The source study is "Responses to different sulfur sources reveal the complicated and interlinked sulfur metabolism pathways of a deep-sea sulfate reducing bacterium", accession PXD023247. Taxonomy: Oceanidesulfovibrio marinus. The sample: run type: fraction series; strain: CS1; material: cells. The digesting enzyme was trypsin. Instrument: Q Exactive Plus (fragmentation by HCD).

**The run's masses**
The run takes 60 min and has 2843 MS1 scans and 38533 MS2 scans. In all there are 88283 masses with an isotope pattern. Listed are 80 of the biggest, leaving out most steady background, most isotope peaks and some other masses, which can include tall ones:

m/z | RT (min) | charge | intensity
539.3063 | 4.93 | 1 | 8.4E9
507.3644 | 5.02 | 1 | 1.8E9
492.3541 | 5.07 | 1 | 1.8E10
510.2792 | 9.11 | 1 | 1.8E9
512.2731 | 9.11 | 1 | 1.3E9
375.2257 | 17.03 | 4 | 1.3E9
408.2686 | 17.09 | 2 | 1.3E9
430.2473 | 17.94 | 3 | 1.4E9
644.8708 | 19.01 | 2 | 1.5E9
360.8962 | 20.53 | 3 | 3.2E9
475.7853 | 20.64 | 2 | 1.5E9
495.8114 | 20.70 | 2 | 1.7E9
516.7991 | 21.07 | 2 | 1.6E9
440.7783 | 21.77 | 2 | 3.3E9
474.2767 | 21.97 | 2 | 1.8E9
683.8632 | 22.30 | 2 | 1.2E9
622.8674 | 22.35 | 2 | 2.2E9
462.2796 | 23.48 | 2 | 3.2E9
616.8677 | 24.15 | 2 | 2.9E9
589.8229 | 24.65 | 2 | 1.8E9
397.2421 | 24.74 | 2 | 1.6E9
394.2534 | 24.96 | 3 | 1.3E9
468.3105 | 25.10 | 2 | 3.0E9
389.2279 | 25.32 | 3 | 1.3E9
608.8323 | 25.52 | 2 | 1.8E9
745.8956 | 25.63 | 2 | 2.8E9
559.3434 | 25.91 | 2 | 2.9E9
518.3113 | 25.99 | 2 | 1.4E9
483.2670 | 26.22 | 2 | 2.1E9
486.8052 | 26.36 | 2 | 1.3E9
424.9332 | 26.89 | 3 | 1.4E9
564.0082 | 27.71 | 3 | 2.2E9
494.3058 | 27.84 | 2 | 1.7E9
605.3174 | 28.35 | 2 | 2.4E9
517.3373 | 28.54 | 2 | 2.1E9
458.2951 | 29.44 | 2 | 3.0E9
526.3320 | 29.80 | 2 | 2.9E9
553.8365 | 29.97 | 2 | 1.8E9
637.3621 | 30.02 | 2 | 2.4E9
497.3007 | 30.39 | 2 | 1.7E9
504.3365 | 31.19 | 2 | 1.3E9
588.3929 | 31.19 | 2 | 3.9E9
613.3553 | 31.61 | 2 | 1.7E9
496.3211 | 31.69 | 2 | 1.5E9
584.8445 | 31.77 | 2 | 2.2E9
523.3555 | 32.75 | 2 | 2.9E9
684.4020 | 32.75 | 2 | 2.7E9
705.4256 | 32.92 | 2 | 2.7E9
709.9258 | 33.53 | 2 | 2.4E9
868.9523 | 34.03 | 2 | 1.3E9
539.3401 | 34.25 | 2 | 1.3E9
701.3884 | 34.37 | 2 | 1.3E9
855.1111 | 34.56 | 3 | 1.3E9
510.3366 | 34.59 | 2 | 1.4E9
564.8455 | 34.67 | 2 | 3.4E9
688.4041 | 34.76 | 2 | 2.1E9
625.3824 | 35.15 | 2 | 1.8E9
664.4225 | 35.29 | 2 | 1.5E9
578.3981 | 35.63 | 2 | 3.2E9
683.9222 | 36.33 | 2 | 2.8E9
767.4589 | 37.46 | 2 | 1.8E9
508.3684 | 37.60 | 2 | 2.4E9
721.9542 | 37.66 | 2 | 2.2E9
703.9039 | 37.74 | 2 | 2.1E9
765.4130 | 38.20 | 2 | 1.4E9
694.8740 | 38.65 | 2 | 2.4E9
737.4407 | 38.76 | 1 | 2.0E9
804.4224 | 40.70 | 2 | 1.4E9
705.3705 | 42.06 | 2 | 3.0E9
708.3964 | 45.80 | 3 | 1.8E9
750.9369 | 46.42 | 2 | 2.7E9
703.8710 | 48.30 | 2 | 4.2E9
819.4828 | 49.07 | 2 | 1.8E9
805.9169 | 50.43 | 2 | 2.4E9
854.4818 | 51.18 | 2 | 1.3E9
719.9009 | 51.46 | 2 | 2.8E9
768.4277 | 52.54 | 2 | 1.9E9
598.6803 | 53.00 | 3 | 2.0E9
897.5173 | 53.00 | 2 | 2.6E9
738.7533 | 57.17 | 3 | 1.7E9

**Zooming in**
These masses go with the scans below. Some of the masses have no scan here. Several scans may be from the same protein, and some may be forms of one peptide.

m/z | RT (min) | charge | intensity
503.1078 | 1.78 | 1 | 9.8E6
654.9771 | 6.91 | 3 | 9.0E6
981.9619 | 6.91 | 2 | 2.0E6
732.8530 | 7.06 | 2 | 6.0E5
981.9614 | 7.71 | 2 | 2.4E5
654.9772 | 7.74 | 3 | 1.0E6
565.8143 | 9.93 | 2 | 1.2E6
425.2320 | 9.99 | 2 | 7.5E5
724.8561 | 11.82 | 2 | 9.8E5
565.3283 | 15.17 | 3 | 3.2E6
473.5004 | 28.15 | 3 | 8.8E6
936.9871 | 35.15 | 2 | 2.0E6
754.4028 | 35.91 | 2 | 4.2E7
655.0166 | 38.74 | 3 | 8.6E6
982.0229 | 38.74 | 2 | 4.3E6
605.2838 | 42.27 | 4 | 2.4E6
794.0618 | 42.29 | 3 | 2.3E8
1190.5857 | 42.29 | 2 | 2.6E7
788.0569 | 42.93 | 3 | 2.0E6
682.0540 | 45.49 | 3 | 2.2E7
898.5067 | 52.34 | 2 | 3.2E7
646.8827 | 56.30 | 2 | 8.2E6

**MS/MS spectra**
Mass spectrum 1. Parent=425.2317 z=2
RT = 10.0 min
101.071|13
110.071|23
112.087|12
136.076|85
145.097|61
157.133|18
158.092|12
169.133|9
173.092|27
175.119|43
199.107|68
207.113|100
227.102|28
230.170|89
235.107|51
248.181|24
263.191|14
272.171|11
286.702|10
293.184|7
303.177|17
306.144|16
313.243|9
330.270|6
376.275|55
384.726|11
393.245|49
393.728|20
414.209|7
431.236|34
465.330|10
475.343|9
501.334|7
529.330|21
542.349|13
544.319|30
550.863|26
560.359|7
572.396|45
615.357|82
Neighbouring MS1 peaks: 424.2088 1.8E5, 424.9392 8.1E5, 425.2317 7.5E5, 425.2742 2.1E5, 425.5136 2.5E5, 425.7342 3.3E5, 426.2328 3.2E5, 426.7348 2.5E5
Match: not identified

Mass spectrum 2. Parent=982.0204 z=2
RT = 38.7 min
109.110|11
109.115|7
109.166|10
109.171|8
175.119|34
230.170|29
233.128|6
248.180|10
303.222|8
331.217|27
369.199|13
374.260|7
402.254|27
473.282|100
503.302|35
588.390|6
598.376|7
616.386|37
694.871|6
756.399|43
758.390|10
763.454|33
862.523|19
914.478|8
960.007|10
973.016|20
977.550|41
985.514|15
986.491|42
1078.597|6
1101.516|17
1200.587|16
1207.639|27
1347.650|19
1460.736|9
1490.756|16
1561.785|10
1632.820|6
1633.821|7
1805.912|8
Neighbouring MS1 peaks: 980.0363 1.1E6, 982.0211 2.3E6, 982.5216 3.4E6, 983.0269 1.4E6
Match: [+229.1629]-TATLFVDTEPADAQVR (confidence 99%)
Source protein: PEGA domain-containing protein (DQK91_11825, A0A6P1ZGF2)
Marked peaks:
* 175.12 = y1
* 230.17 = intact tag
* 303.22 = a1
* 331.22 = b1
* 374.26 = a2
* 402.25 = b2
* 473.28 = y4
* 503.30 = b3
* 588.39 = a4
* 598.38 = b4-18
* 616.39 = b4
* 756.40 = y7
* 763.45 = b5
* 862.52 = b6
* 973.02 = parent-18^2
* 977.55 = b7
* 986.49 = y9
* 1078.60 = b8
* 1101.52 = y10
* 1200.59 = y11
* 1207.64 = b9
* 1347.65 = y12
* 1460.74 = y13
* 1490.76 = b12
* 1561.79 = b13
* 1632.82 = y15
* 1633.82 = y15+i

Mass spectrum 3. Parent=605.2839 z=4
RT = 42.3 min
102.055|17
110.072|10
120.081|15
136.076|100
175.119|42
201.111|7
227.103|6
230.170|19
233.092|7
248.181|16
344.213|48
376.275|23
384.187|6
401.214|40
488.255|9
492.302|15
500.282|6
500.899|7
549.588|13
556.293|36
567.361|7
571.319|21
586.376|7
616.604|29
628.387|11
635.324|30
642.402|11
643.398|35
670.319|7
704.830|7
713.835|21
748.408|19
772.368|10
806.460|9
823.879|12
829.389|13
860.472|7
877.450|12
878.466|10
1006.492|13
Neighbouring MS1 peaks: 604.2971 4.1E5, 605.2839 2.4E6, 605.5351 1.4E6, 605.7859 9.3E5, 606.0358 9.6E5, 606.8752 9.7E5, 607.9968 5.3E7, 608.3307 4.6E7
Match: [+229.1629]-NPDTDGYSAIQVGFDAVPER with a calcium ion in place of two protons (+37.947 Da) (unlocalised) (confidence 90%)
Source protein: Large ribosomal subunit protein uL3 (rplC, A0A6P1ZDV1)
Marked peaks:
* 102.06 = immonium E
* 120.08 = immonium F
* 136.08 = immonium Y
* 175.12 = y1
* 201.11 = y3^2
* 227.10 = internal-PE
* 230.17 = intact tag
* 344.21 = b1
* 384.19 = y3-17
* 401.21 = y3
* 500.28 = y4
* 556.29 = b3
* 571.32 = y5
* 670.32 = y12^2
* 704.83 = y13-18^2
* 713.84 = y13^2
* 772.37 = b5
* 823.88 = y15^2
* 829.39 = b6

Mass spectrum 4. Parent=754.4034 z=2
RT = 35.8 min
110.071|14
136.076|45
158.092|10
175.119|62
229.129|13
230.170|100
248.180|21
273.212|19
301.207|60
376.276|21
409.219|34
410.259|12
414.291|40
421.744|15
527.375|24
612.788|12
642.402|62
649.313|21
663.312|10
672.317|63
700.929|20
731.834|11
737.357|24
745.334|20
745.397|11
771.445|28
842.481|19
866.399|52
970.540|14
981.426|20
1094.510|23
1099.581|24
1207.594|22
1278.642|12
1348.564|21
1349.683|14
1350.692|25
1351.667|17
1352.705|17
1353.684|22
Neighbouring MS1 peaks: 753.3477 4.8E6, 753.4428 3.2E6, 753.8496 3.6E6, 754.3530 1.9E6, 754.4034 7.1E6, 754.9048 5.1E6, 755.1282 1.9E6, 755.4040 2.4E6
Match: [+229.1629]-ALLDEAQEYAR (confidence 99%)
Source protein: PEGA domain-containing protein (DQK91_11825, A0A6P1ZGF2)
Marked peaks:
* 136.08 = immonium Y
* 158.09 = y1-17
* 175.12 = y1
* 229.13 = y2-17
* 230.17 = intact tag
* 273.21 = a1
* 301.21 = b1
* 409.22 = y3
* 414.29 = b2
* 527.38 = b3
* 642.40 = b4
* 737.36 = y6
* 745.40 = parent-18^2
* 771.45 = b5
* 842.48 = b6
* 866.40 = y7
* 970.54 = b7
* 981.43 = y8
* 1094.51 = y9
* 1099.58 = b8
* 1207.59 = y10

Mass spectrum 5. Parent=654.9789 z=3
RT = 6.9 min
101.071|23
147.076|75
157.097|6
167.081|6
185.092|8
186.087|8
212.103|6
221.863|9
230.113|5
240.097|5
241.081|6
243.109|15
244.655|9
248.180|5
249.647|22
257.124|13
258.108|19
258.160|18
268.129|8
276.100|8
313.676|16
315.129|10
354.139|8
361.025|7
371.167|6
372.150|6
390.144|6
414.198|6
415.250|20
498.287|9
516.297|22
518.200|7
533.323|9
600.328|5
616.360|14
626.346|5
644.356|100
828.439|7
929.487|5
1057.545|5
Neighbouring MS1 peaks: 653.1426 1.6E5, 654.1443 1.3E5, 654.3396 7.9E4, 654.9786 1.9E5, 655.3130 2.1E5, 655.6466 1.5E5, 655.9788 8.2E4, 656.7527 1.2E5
Match: [+229.1629]-GQTQPSTQNQM[+15.9949]QGGQQ (confidence 90%)
Source protein: Protein HflK (hflK, A0A6P1ZMT4)
Marked peaks:
* 101.07 = immonium Q
* 147.08 = y1
* 157.10 = internal-PS-28
* 167.08 = internal-PS-18
* 185.09 = internal-PS
* 186.09 = internal-QG
* 212.10 = internal-QT-18
* 230.11 = internal-QT
* 243.11 = internal-QN
* 257.12 = y2-18
* 258.11 = y2-17
* 276.10 = internal-QM[+15.9949]
* 315.13 = y3-17
* 371.17 = y4-18
* 372.15 = y4-17
* 390.14 = internal-NQM[+15.9949]
* 414.20 = internal-TQPS
* 415.25 = b2
* 498.29 = b3-18
* 516.30 = b3
* 518.20 = internal-QNQM[+15.9949]
* 616.36 = a4
* 626.35 = b4-18
* 644.36 = b4
* 828.44 = b6
* 929.49 = b7
* 1057.55 = b8

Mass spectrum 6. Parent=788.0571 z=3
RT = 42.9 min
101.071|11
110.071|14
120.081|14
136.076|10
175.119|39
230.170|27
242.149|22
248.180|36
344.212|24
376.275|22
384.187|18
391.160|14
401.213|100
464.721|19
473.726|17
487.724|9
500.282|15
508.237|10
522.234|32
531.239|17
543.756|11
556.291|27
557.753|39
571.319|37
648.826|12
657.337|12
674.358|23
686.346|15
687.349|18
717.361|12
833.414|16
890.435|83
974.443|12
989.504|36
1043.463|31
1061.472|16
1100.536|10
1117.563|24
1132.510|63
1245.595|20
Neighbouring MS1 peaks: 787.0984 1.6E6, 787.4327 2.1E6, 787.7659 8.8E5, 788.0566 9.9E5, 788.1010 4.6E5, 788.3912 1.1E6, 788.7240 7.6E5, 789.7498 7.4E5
Relative to scan 3, the neutral mass is about 55.96 Da lighter. Recurring here: scan 3's b1, b3, y1, y3, y4 and y5.
Match: [+229.1629]-NPDTD[-18.0106]GYSAIQVGFDAVPER (confidence 80%); else [+229.1629]-NPDT[-18.0106]DGYSAIQVGFDAVPER (confidence 5%)
The doubt is over which residue is modified.
Source protein: Large ribosomal subunit protein uL3 (rplC, A0A6P1ZDV1)
Marked peaks under the best match:
* 101.07 = immonium Q
* 120.08 = immonium F
* 136.08 = immonium Y
* 175.12 = y1
* 230.17 = intact tag
* 242.15 = internal-IQ
* 344.21 = b1
* 384.19 = y3-17
* 391.16 = internal-GFDA
* 401.21 = y3
* 500.28 = y4
* 556.29 = b3
* 571.32 = y5
* 657.34 = b4
* 686.35 = y6
* 833.41 = y7
* 890.44 = y8
* 974.44 = b7
* 989.50 = y9
* 1043.46 = b8-18
* 1061.47 = b8
* 1100.54 = y10-17
* 1117.56 = y10
* 1132.51 = b9
* 1245.60 = b10

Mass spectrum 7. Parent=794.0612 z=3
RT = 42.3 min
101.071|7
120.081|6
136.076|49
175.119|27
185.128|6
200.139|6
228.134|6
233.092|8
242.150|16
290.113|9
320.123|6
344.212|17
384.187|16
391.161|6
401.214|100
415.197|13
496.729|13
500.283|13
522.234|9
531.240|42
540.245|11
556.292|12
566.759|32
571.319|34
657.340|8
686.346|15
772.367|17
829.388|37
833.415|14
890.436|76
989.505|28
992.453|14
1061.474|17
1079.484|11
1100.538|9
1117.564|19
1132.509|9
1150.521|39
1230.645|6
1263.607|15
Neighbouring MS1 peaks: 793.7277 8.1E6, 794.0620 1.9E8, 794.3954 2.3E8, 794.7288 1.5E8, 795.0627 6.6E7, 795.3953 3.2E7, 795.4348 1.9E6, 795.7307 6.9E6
Relative to scan 3, the neutral mass is about 37.94 Da lighter. Shared peaks include scan 3's b1, b3, b5, b6, y1, y3, y4 and y5.
Match: [+229.1629]-NPDTDGYSAIQVGFDAVPER (confidence 99%)
Source protein: Large ribosomal subunit protein uL3 (rplC, A0A6P1ZDV1)
Marked peaks:
* 101.07 = immonium Q
* 120.08 = immonium F
* 136.08 = immonium Y
* 175.12 = y1
* 185.13 = internal-AI
* 200.14 = internal-QV-28
* 228.13 = internal-QV
* 242.15 = internal-IQ
* 320.12 = internal-GFD
* 344.21 = b1
* 384.19 = y3-17
* 391.16 = internal-GFDA
* 401.21 = y3
* 500.28 = y4
* 556.29 = b3
* 571.32 = y5
* 657.34 = b4
* 686.35 = y6
* 772.37 = b5
* 829.39 = b6
* 833.42 = y7
* 890.44 = y8
* 989.51 = y9
* 992.45 = b7
* 1061.47 = b8-18
* 1079.48 = b8
* 1100.54 = y10-17
* 1117.56 = y10
* 1132.51 = b9-18
* 1150.52 = b9
* 1230.65 = y11
* 1263.61 = b10

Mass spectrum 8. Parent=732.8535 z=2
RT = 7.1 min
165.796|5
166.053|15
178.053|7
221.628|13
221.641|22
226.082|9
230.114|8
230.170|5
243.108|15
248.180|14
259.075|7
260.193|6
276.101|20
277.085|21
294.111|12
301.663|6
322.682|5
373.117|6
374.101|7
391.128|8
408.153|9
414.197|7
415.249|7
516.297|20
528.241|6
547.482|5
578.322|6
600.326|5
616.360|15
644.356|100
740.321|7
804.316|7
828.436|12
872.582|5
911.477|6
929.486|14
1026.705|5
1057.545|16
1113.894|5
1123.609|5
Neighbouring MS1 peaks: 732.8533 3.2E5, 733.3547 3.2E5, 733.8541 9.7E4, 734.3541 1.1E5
Compared with scan 5, this peptide measures about 498.22 Da lighter. Recurring here: that scan's b2, b3, b4, b6, b7 and b8.
Match: [+229.1629]-GQTQPSTQNQM[+15.9949] (confidence 99%)
Source protein: Protein HflK (hflK, A0A6P1ZMT4)
Marked peaks:
* 166.05 = y1
* 230.11 = y2-64
* 230.17 = intact tag
* 243.11 = internal-QN
* 276.10 = y2-18
* 277.09 = y2-17
* 294.11 = y2
* 391.13 = y3-17
* 408.15 = y3
* 414.20 = internal-TQPS
* 415.25 = b2
* 516.30 = b3
* 528.24 = internal-PSTQN
* 616.36 = a4
* 644.36 = b4
* 804.32 = y7-17
* 828.44 = b6
* 911.48 = b7-18
* 929.49 = b7
* 1057.55 = b8

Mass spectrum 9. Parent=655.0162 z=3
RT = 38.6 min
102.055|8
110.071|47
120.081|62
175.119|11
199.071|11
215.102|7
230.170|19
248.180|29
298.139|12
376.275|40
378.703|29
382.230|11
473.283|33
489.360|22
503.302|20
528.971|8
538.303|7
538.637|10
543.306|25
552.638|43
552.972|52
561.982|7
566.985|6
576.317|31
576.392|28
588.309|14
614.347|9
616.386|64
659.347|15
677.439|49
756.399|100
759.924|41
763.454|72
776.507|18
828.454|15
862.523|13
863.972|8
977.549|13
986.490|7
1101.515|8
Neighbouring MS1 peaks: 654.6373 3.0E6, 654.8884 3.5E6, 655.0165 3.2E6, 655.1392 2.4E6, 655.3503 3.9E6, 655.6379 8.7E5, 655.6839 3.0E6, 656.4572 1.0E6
Same neutral mass as scan 2, at another charge and at about the same time. Recurring here: that scan's b5, b6, b7, y1, y4, y7, y9 and y10.
Match: [+229.1629]-TATLFVDTEPADAQVR (confidence 99%)
Source protein: PEGA domain-containing protein (DQK91_11825, A0A6P1ZGF2)
Marked peaks:
* 102.06 = immonium E
* 120.08 = immonium F
* 175.12 = y1
* 215.10 = internal-VD
* 230.17 = intact tag
* 298.14 = internal-EPA
* 378.70 = y7^2
* 473.28 = y4
* 503.30 = b3
* 588.31 = y5
* 616.39 = b4
* 659.35 = y6
* 756.40 = y7
* 763.45 = b5
* 862.52 = b6
* 977.55 = b7
* 986.49 = y9
* 1101.52 = y10

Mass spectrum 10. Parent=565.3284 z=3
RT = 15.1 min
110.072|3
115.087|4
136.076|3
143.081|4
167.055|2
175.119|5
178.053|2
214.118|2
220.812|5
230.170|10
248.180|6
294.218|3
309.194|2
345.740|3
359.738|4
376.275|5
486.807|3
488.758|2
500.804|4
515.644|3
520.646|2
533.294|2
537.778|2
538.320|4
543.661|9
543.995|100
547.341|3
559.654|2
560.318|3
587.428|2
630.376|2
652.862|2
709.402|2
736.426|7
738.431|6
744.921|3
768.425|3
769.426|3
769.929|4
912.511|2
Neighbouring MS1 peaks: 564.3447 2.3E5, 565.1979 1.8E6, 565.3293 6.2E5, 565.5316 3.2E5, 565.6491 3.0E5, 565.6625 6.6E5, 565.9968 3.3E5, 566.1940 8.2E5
Match: [+229.1629]-K[+229.1629]MPGQM[+15.9949]GNK[+229.1629] (confidence 90%)
Source protein: Large ribosomal subunit protein uL3 (rplC, A0A6P1ZDV1)
Marked peaks:
* 230.17 = intact tag
* 294.22 = b1^2
* 359.74 = b2^2
* 376.28 = y1
* 488.76 = y7^2
* 500.80 = b5^2
* 544.00 = parent-64^3
* 547.34 = y3
* 559.65 = parent-17^3
* 587.43 = b1
* 630.38 = y4-64
* 912.51 = y7-64

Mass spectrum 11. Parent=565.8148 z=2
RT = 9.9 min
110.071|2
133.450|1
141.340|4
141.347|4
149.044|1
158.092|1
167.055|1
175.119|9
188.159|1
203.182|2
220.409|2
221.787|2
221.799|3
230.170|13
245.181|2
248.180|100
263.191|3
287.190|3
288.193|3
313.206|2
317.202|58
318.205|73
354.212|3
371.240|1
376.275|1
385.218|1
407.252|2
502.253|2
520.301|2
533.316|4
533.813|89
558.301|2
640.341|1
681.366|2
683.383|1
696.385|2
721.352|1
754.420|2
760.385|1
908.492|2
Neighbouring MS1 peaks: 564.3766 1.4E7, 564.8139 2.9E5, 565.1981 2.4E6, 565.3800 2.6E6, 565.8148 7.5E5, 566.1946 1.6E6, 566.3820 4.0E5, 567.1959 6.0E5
Match: [+229.1629]-M[+15.9949]APSQPVR (confidence 90%)
Source protein: DUF3859 domain-containing protein (E8L03_09205, A0ABX6NG23)
Marked peaks:
* 158.09 = y1-17
* 175.12 = y1
* 230.17 = intact tag
* 354.21 = y3-17
* 371.24 = y3
* 533.81 = parent-64^2
* 683.38 = y6
* 696.39 = b5-64
* 754.42 = y7
* 760.39 = b5

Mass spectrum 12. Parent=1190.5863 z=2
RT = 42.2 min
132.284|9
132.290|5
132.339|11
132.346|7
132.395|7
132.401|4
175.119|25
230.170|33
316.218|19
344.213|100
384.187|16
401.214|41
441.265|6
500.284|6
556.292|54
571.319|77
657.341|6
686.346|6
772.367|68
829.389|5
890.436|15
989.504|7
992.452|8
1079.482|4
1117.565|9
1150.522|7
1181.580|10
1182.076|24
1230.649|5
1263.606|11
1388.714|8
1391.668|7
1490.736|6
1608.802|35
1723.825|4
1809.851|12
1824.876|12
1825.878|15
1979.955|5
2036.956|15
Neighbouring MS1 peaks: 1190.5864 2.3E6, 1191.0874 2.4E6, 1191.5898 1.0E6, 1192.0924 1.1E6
Same neutral mass as scan 7, at another charge and at about the same time. The peaks in common include scan 7's y3, y4, y5, y6, y8, y9, y10 and y11.
Match: [+229.1629]-NPDTDGYSAIQVGFDAVPER (confidence 99%)
Source protein: Large ribosomal subunit protein uL3 (rplC, A0A6P1ZDV1)
Marked peaks:
* 175.12 = y1
* 230.17 = intact tag
* 316.22 = a1
* 344.21 = b1
* 384.19 = y3-17
* 401.21 = y3
* 441.27 = b2
* 500.28 = y4
* 556.29 = b3
* 571.32 = y5
* 657.34 = b4
* 686.35 = y6
* 772.37 = b5
* 829.39 = b6
* 890.44 = y8
* 989.50 = y9
* 992.45 = b7
* 1079.48 = b8
* 1117.57 = y10
* 1150.52 = b9
* 1181.58 = parent-18^2
* 1182.08 = parent-17^2
* 1230.65 = y11
* 1263.61 = b10
* 1388.71 = y13
* 1391.67 = b11
* 1490.74 = b12
* 1608.80 = y15
* 1723.83 = y16
* 1809.85 = b15
* 1824.88 = y17
* 1825.88 = y17+i
* 1979.96 = b17
* 2036.96 = y19

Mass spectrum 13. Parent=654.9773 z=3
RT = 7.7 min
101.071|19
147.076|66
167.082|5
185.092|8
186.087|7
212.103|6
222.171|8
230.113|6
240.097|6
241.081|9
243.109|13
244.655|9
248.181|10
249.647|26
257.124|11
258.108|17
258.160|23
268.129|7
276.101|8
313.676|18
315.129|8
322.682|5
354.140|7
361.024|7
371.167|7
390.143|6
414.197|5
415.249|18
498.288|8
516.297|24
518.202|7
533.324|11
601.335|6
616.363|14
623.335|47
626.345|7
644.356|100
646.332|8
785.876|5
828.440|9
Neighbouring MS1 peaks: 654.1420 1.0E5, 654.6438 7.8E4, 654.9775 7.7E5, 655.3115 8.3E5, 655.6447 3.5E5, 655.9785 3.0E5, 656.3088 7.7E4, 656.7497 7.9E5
Same precursor as scan 5. Recurring here: that scan's b2, b3, b4, b6 and y1.
Match: [+229.1629]-GQTQPSTQNQM[+15.9949]QGGQQ (confidence 90%)
Source protein: Protein HflK (hflK, A0A6P1ZMT4)
Marked peaks:
* 101.07 = immonium Q
* 147.08 = y1
* 167.08 = internal-PS-18
* 185.09 = internal-PS
* 186.09 = internal-QG
* 212.10 = internal-QT-18
* 230.11 = internal-QT
* 243.11 = internal-QN
* 257.12 = y2-18
* 258.11 = y2-17
* 276.10 = internal-QM[+15.9949]
* 315.13 = y3-17
* 371.17 = y4-18
* 390.14 = internal-NQM[+15.9949]
* 414.20 = internal-TQPS
* 415.25 = b2
* 498.29 = b3-18
* 516.30 = b3
* 518.20 = internal-QNQM[+15.9949]
* 616.36 = a4
* 626.35 = b4-18
* 644.36 = b4
* 828.44 = b6

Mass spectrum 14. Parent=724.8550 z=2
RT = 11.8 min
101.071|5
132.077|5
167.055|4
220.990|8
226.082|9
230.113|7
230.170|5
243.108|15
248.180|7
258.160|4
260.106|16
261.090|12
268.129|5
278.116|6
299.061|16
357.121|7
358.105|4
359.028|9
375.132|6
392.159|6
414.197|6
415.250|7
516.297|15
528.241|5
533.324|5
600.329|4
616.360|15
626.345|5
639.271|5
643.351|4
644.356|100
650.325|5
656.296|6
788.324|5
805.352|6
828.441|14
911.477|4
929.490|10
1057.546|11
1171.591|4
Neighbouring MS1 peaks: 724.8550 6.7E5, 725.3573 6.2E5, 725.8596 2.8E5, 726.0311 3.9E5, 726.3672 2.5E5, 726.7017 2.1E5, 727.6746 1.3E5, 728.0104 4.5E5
Relative to scan 8, this peptide measures about 16.00 Da lighter. The peaks in common include that scan's b2, b3, b4, b6, b7 and b8. Moved by the same mass: scan 8's y2 to 278.12, y3 to 392.16.
Match: [+229.1629]-GQTQPSTQNQM (confidence 99%)
Source protein: Protein HflK (hflK, A0A6P1ZMT4)
Marked peaks:
* 101.07 = immonium Q
* 230.11 = internal-QT
* 230.17 = intact tag
* 243.11 = internal-QN
* 260.11 = y2-18
* 261.09 = y2-17
* 278.12 = y2
* 375.13 = y3-17
* 392.16 = y3
* 414.20 = internal-TQPS
* 415.25 = b2
* 516.30 = b3
* 528.24 = internal-PSTQN
* 616.36 = a4
* 626.35 = b4-18
* 644.36 = b4
* 656.30 = internal-PSTQNQ
* 788.32 = y7-17
* 805.35 = y7
* 828.44 = b6
* 911.48 = b7-18
* 929.49 = b7
* 1057.55 = b8
* 1171.59 = b9

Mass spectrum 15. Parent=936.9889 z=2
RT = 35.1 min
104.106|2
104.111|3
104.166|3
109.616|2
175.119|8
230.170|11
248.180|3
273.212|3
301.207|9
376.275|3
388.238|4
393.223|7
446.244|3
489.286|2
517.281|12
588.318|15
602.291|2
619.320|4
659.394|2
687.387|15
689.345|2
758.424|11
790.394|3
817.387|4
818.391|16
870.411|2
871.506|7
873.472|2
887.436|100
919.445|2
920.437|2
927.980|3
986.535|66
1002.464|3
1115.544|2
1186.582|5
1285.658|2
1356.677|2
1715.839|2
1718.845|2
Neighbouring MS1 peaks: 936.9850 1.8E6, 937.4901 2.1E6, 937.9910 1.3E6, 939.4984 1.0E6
Match: [+229.1629]-ASEAVALDPGNPEAFR (confidence 99%)
Source protein: PEGA domain-containing protein (DQK91_11825, A0A6P1ZGF2)
Marked peaks:
* 175.12 = y1
* 230.17 = intact tag
* 273.21 = a1
* 301.21 = b1
* 388.24 = b2
* 393.22 = y3
* 489.29 = a3
* 517.28 = b3
* 588.32 = b4
* 602.29 = y5-17
* 619.32 = y5
* 659.39 = a5
* 687.39 = b5
* 758.42 = b6
* 870.41 = y8-17
* 871.51 = b7
* 887.44 = y8
* 927.98 = parent-18^2
* 986.54 = b8
* 1002.46 = y9
* 1115.54 = y10
* 1186.58 = y11
* 1285.66 = y12
* 1356.68 = y13

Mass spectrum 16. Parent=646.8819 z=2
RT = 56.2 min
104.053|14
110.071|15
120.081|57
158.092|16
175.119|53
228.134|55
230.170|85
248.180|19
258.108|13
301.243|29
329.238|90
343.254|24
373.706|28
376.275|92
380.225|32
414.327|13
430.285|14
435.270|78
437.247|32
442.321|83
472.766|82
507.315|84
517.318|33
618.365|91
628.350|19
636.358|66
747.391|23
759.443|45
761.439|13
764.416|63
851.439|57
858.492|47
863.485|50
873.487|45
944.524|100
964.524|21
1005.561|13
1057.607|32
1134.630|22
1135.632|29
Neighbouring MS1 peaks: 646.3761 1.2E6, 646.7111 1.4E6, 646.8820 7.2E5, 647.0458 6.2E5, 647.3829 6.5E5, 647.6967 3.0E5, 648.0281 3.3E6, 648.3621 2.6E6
Match: [+229.1629]-VIPFGDFLR (confidence 80%)
Source protein: Bacterial sugar transferase domain-containing protein (E8L03_01790, A0ABX6NDR4), if the peptide is right
Marked peaks:
* 120.08 = immonium F
* 158.09 = y1-17
* 175.12 = y1
* 230.17 = intact tag
* 301.24 = a1
* 329.24 = b1
* 414.33 = a2
* 435.27 = y3
* 442.32 = b2
* 851.44 = y7
* 858.49 = b6
* 964.52 = y8
* 1005.56 = b7

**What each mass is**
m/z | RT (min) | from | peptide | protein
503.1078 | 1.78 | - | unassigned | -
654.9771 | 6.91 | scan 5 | [+229.1629]-GQTQPSTQNQM[+15.9949]QGGQQ | hflK
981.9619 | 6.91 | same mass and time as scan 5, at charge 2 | [+229.1629]-GQTQPSTQNQM[+15.9949]QGGQQ | hflK
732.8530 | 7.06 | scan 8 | [+229.1629]-GQTQPSTQNQM[+15.9949] | hflK
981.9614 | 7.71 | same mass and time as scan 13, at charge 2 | [+229.1629]-GQTQPSTQNQM[+15.9949]QGGQQ | hflK
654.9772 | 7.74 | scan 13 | [+229.1629]-GQTQPSTQNQM[+15.9949]QGGQQ | hflK
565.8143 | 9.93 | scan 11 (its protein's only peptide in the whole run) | [+229.1629]-M[+15.9949]APSQPVR | DUF3859 domain-containing protein (A0ABX6NG23) (rests on one peptide)
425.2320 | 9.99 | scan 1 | unassigned | -
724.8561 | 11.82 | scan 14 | [+229.1629]-GQTQPSTQNQM | hflK
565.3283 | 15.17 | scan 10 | [+229.1629]-K[+229.1629]MPGQM[+15.9949]GNK[+229.1629] | rplC
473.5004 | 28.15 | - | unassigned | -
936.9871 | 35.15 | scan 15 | [+229.1629]-ASEAVALDPGNPEAFR | PEGA domain-containing protein (A0A6P1ZGF2)
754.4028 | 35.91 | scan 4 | [+229.1629]-ALLDEAQEYAR | PEGA domain-containing protein (A0A6P1ZGF2)
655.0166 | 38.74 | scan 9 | [+229.1629]-TATLFVDTEPADAQVR | PEGA domain-containing protein (A0A6P1ZGF2)
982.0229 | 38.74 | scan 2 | [+229.1629]-TATLFVDTEPADAQVR | PEGA domain-containing protein (A0A6P1ZGF2)
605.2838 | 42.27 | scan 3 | [+229.1629]-NPDTDGYSAIQVGFDAVPER with a calcium ion in place of two protons (+37.947 Da) (unlocalised) | rplC
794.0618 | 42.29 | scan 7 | [+229.1629]-NPDTDGYSAIQVGFDAVPER | rplC
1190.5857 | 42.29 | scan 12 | [+229.1629]-NPDTDGYSAIQVGFDAVPER | rplC
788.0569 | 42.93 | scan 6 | [+229.1629]-NPDTD[-18.0106]GYSAIQVGFDAVPER (site uncertain) | rplC
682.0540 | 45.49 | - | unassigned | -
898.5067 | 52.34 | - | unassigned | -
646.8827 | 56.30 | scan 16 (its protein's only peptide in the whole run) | [+229.1629]-VIPFGDFLR (uncertain) | Bacterial sugar transferase domain-containing protein (A0ABX6NDR4), if the peptide is right (rests on one peptide)

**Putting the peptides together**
- Scans 2, 4, 9 and 15: 3 peptides of PEGA domain-containing protein (DQK91_11825, A0A6P1ZGF2). These scans cover residues 44-59, 473-483 and 494-509 of its 584 residues.
- Scans 3, 6, 7, 10 and 12: 2 peptides of Large ribosomal subunit protein uL3 (rplC, A0A6P1ZDV1). These scans cover residues 40-59 and 161-169 of its 208 residues.
- Scans 5, 8, 13 and 14: 2 peptides of Protein HflK (hflK, A0A6P1ZMT4). These scans cover residues 349-364 of its 364 residues.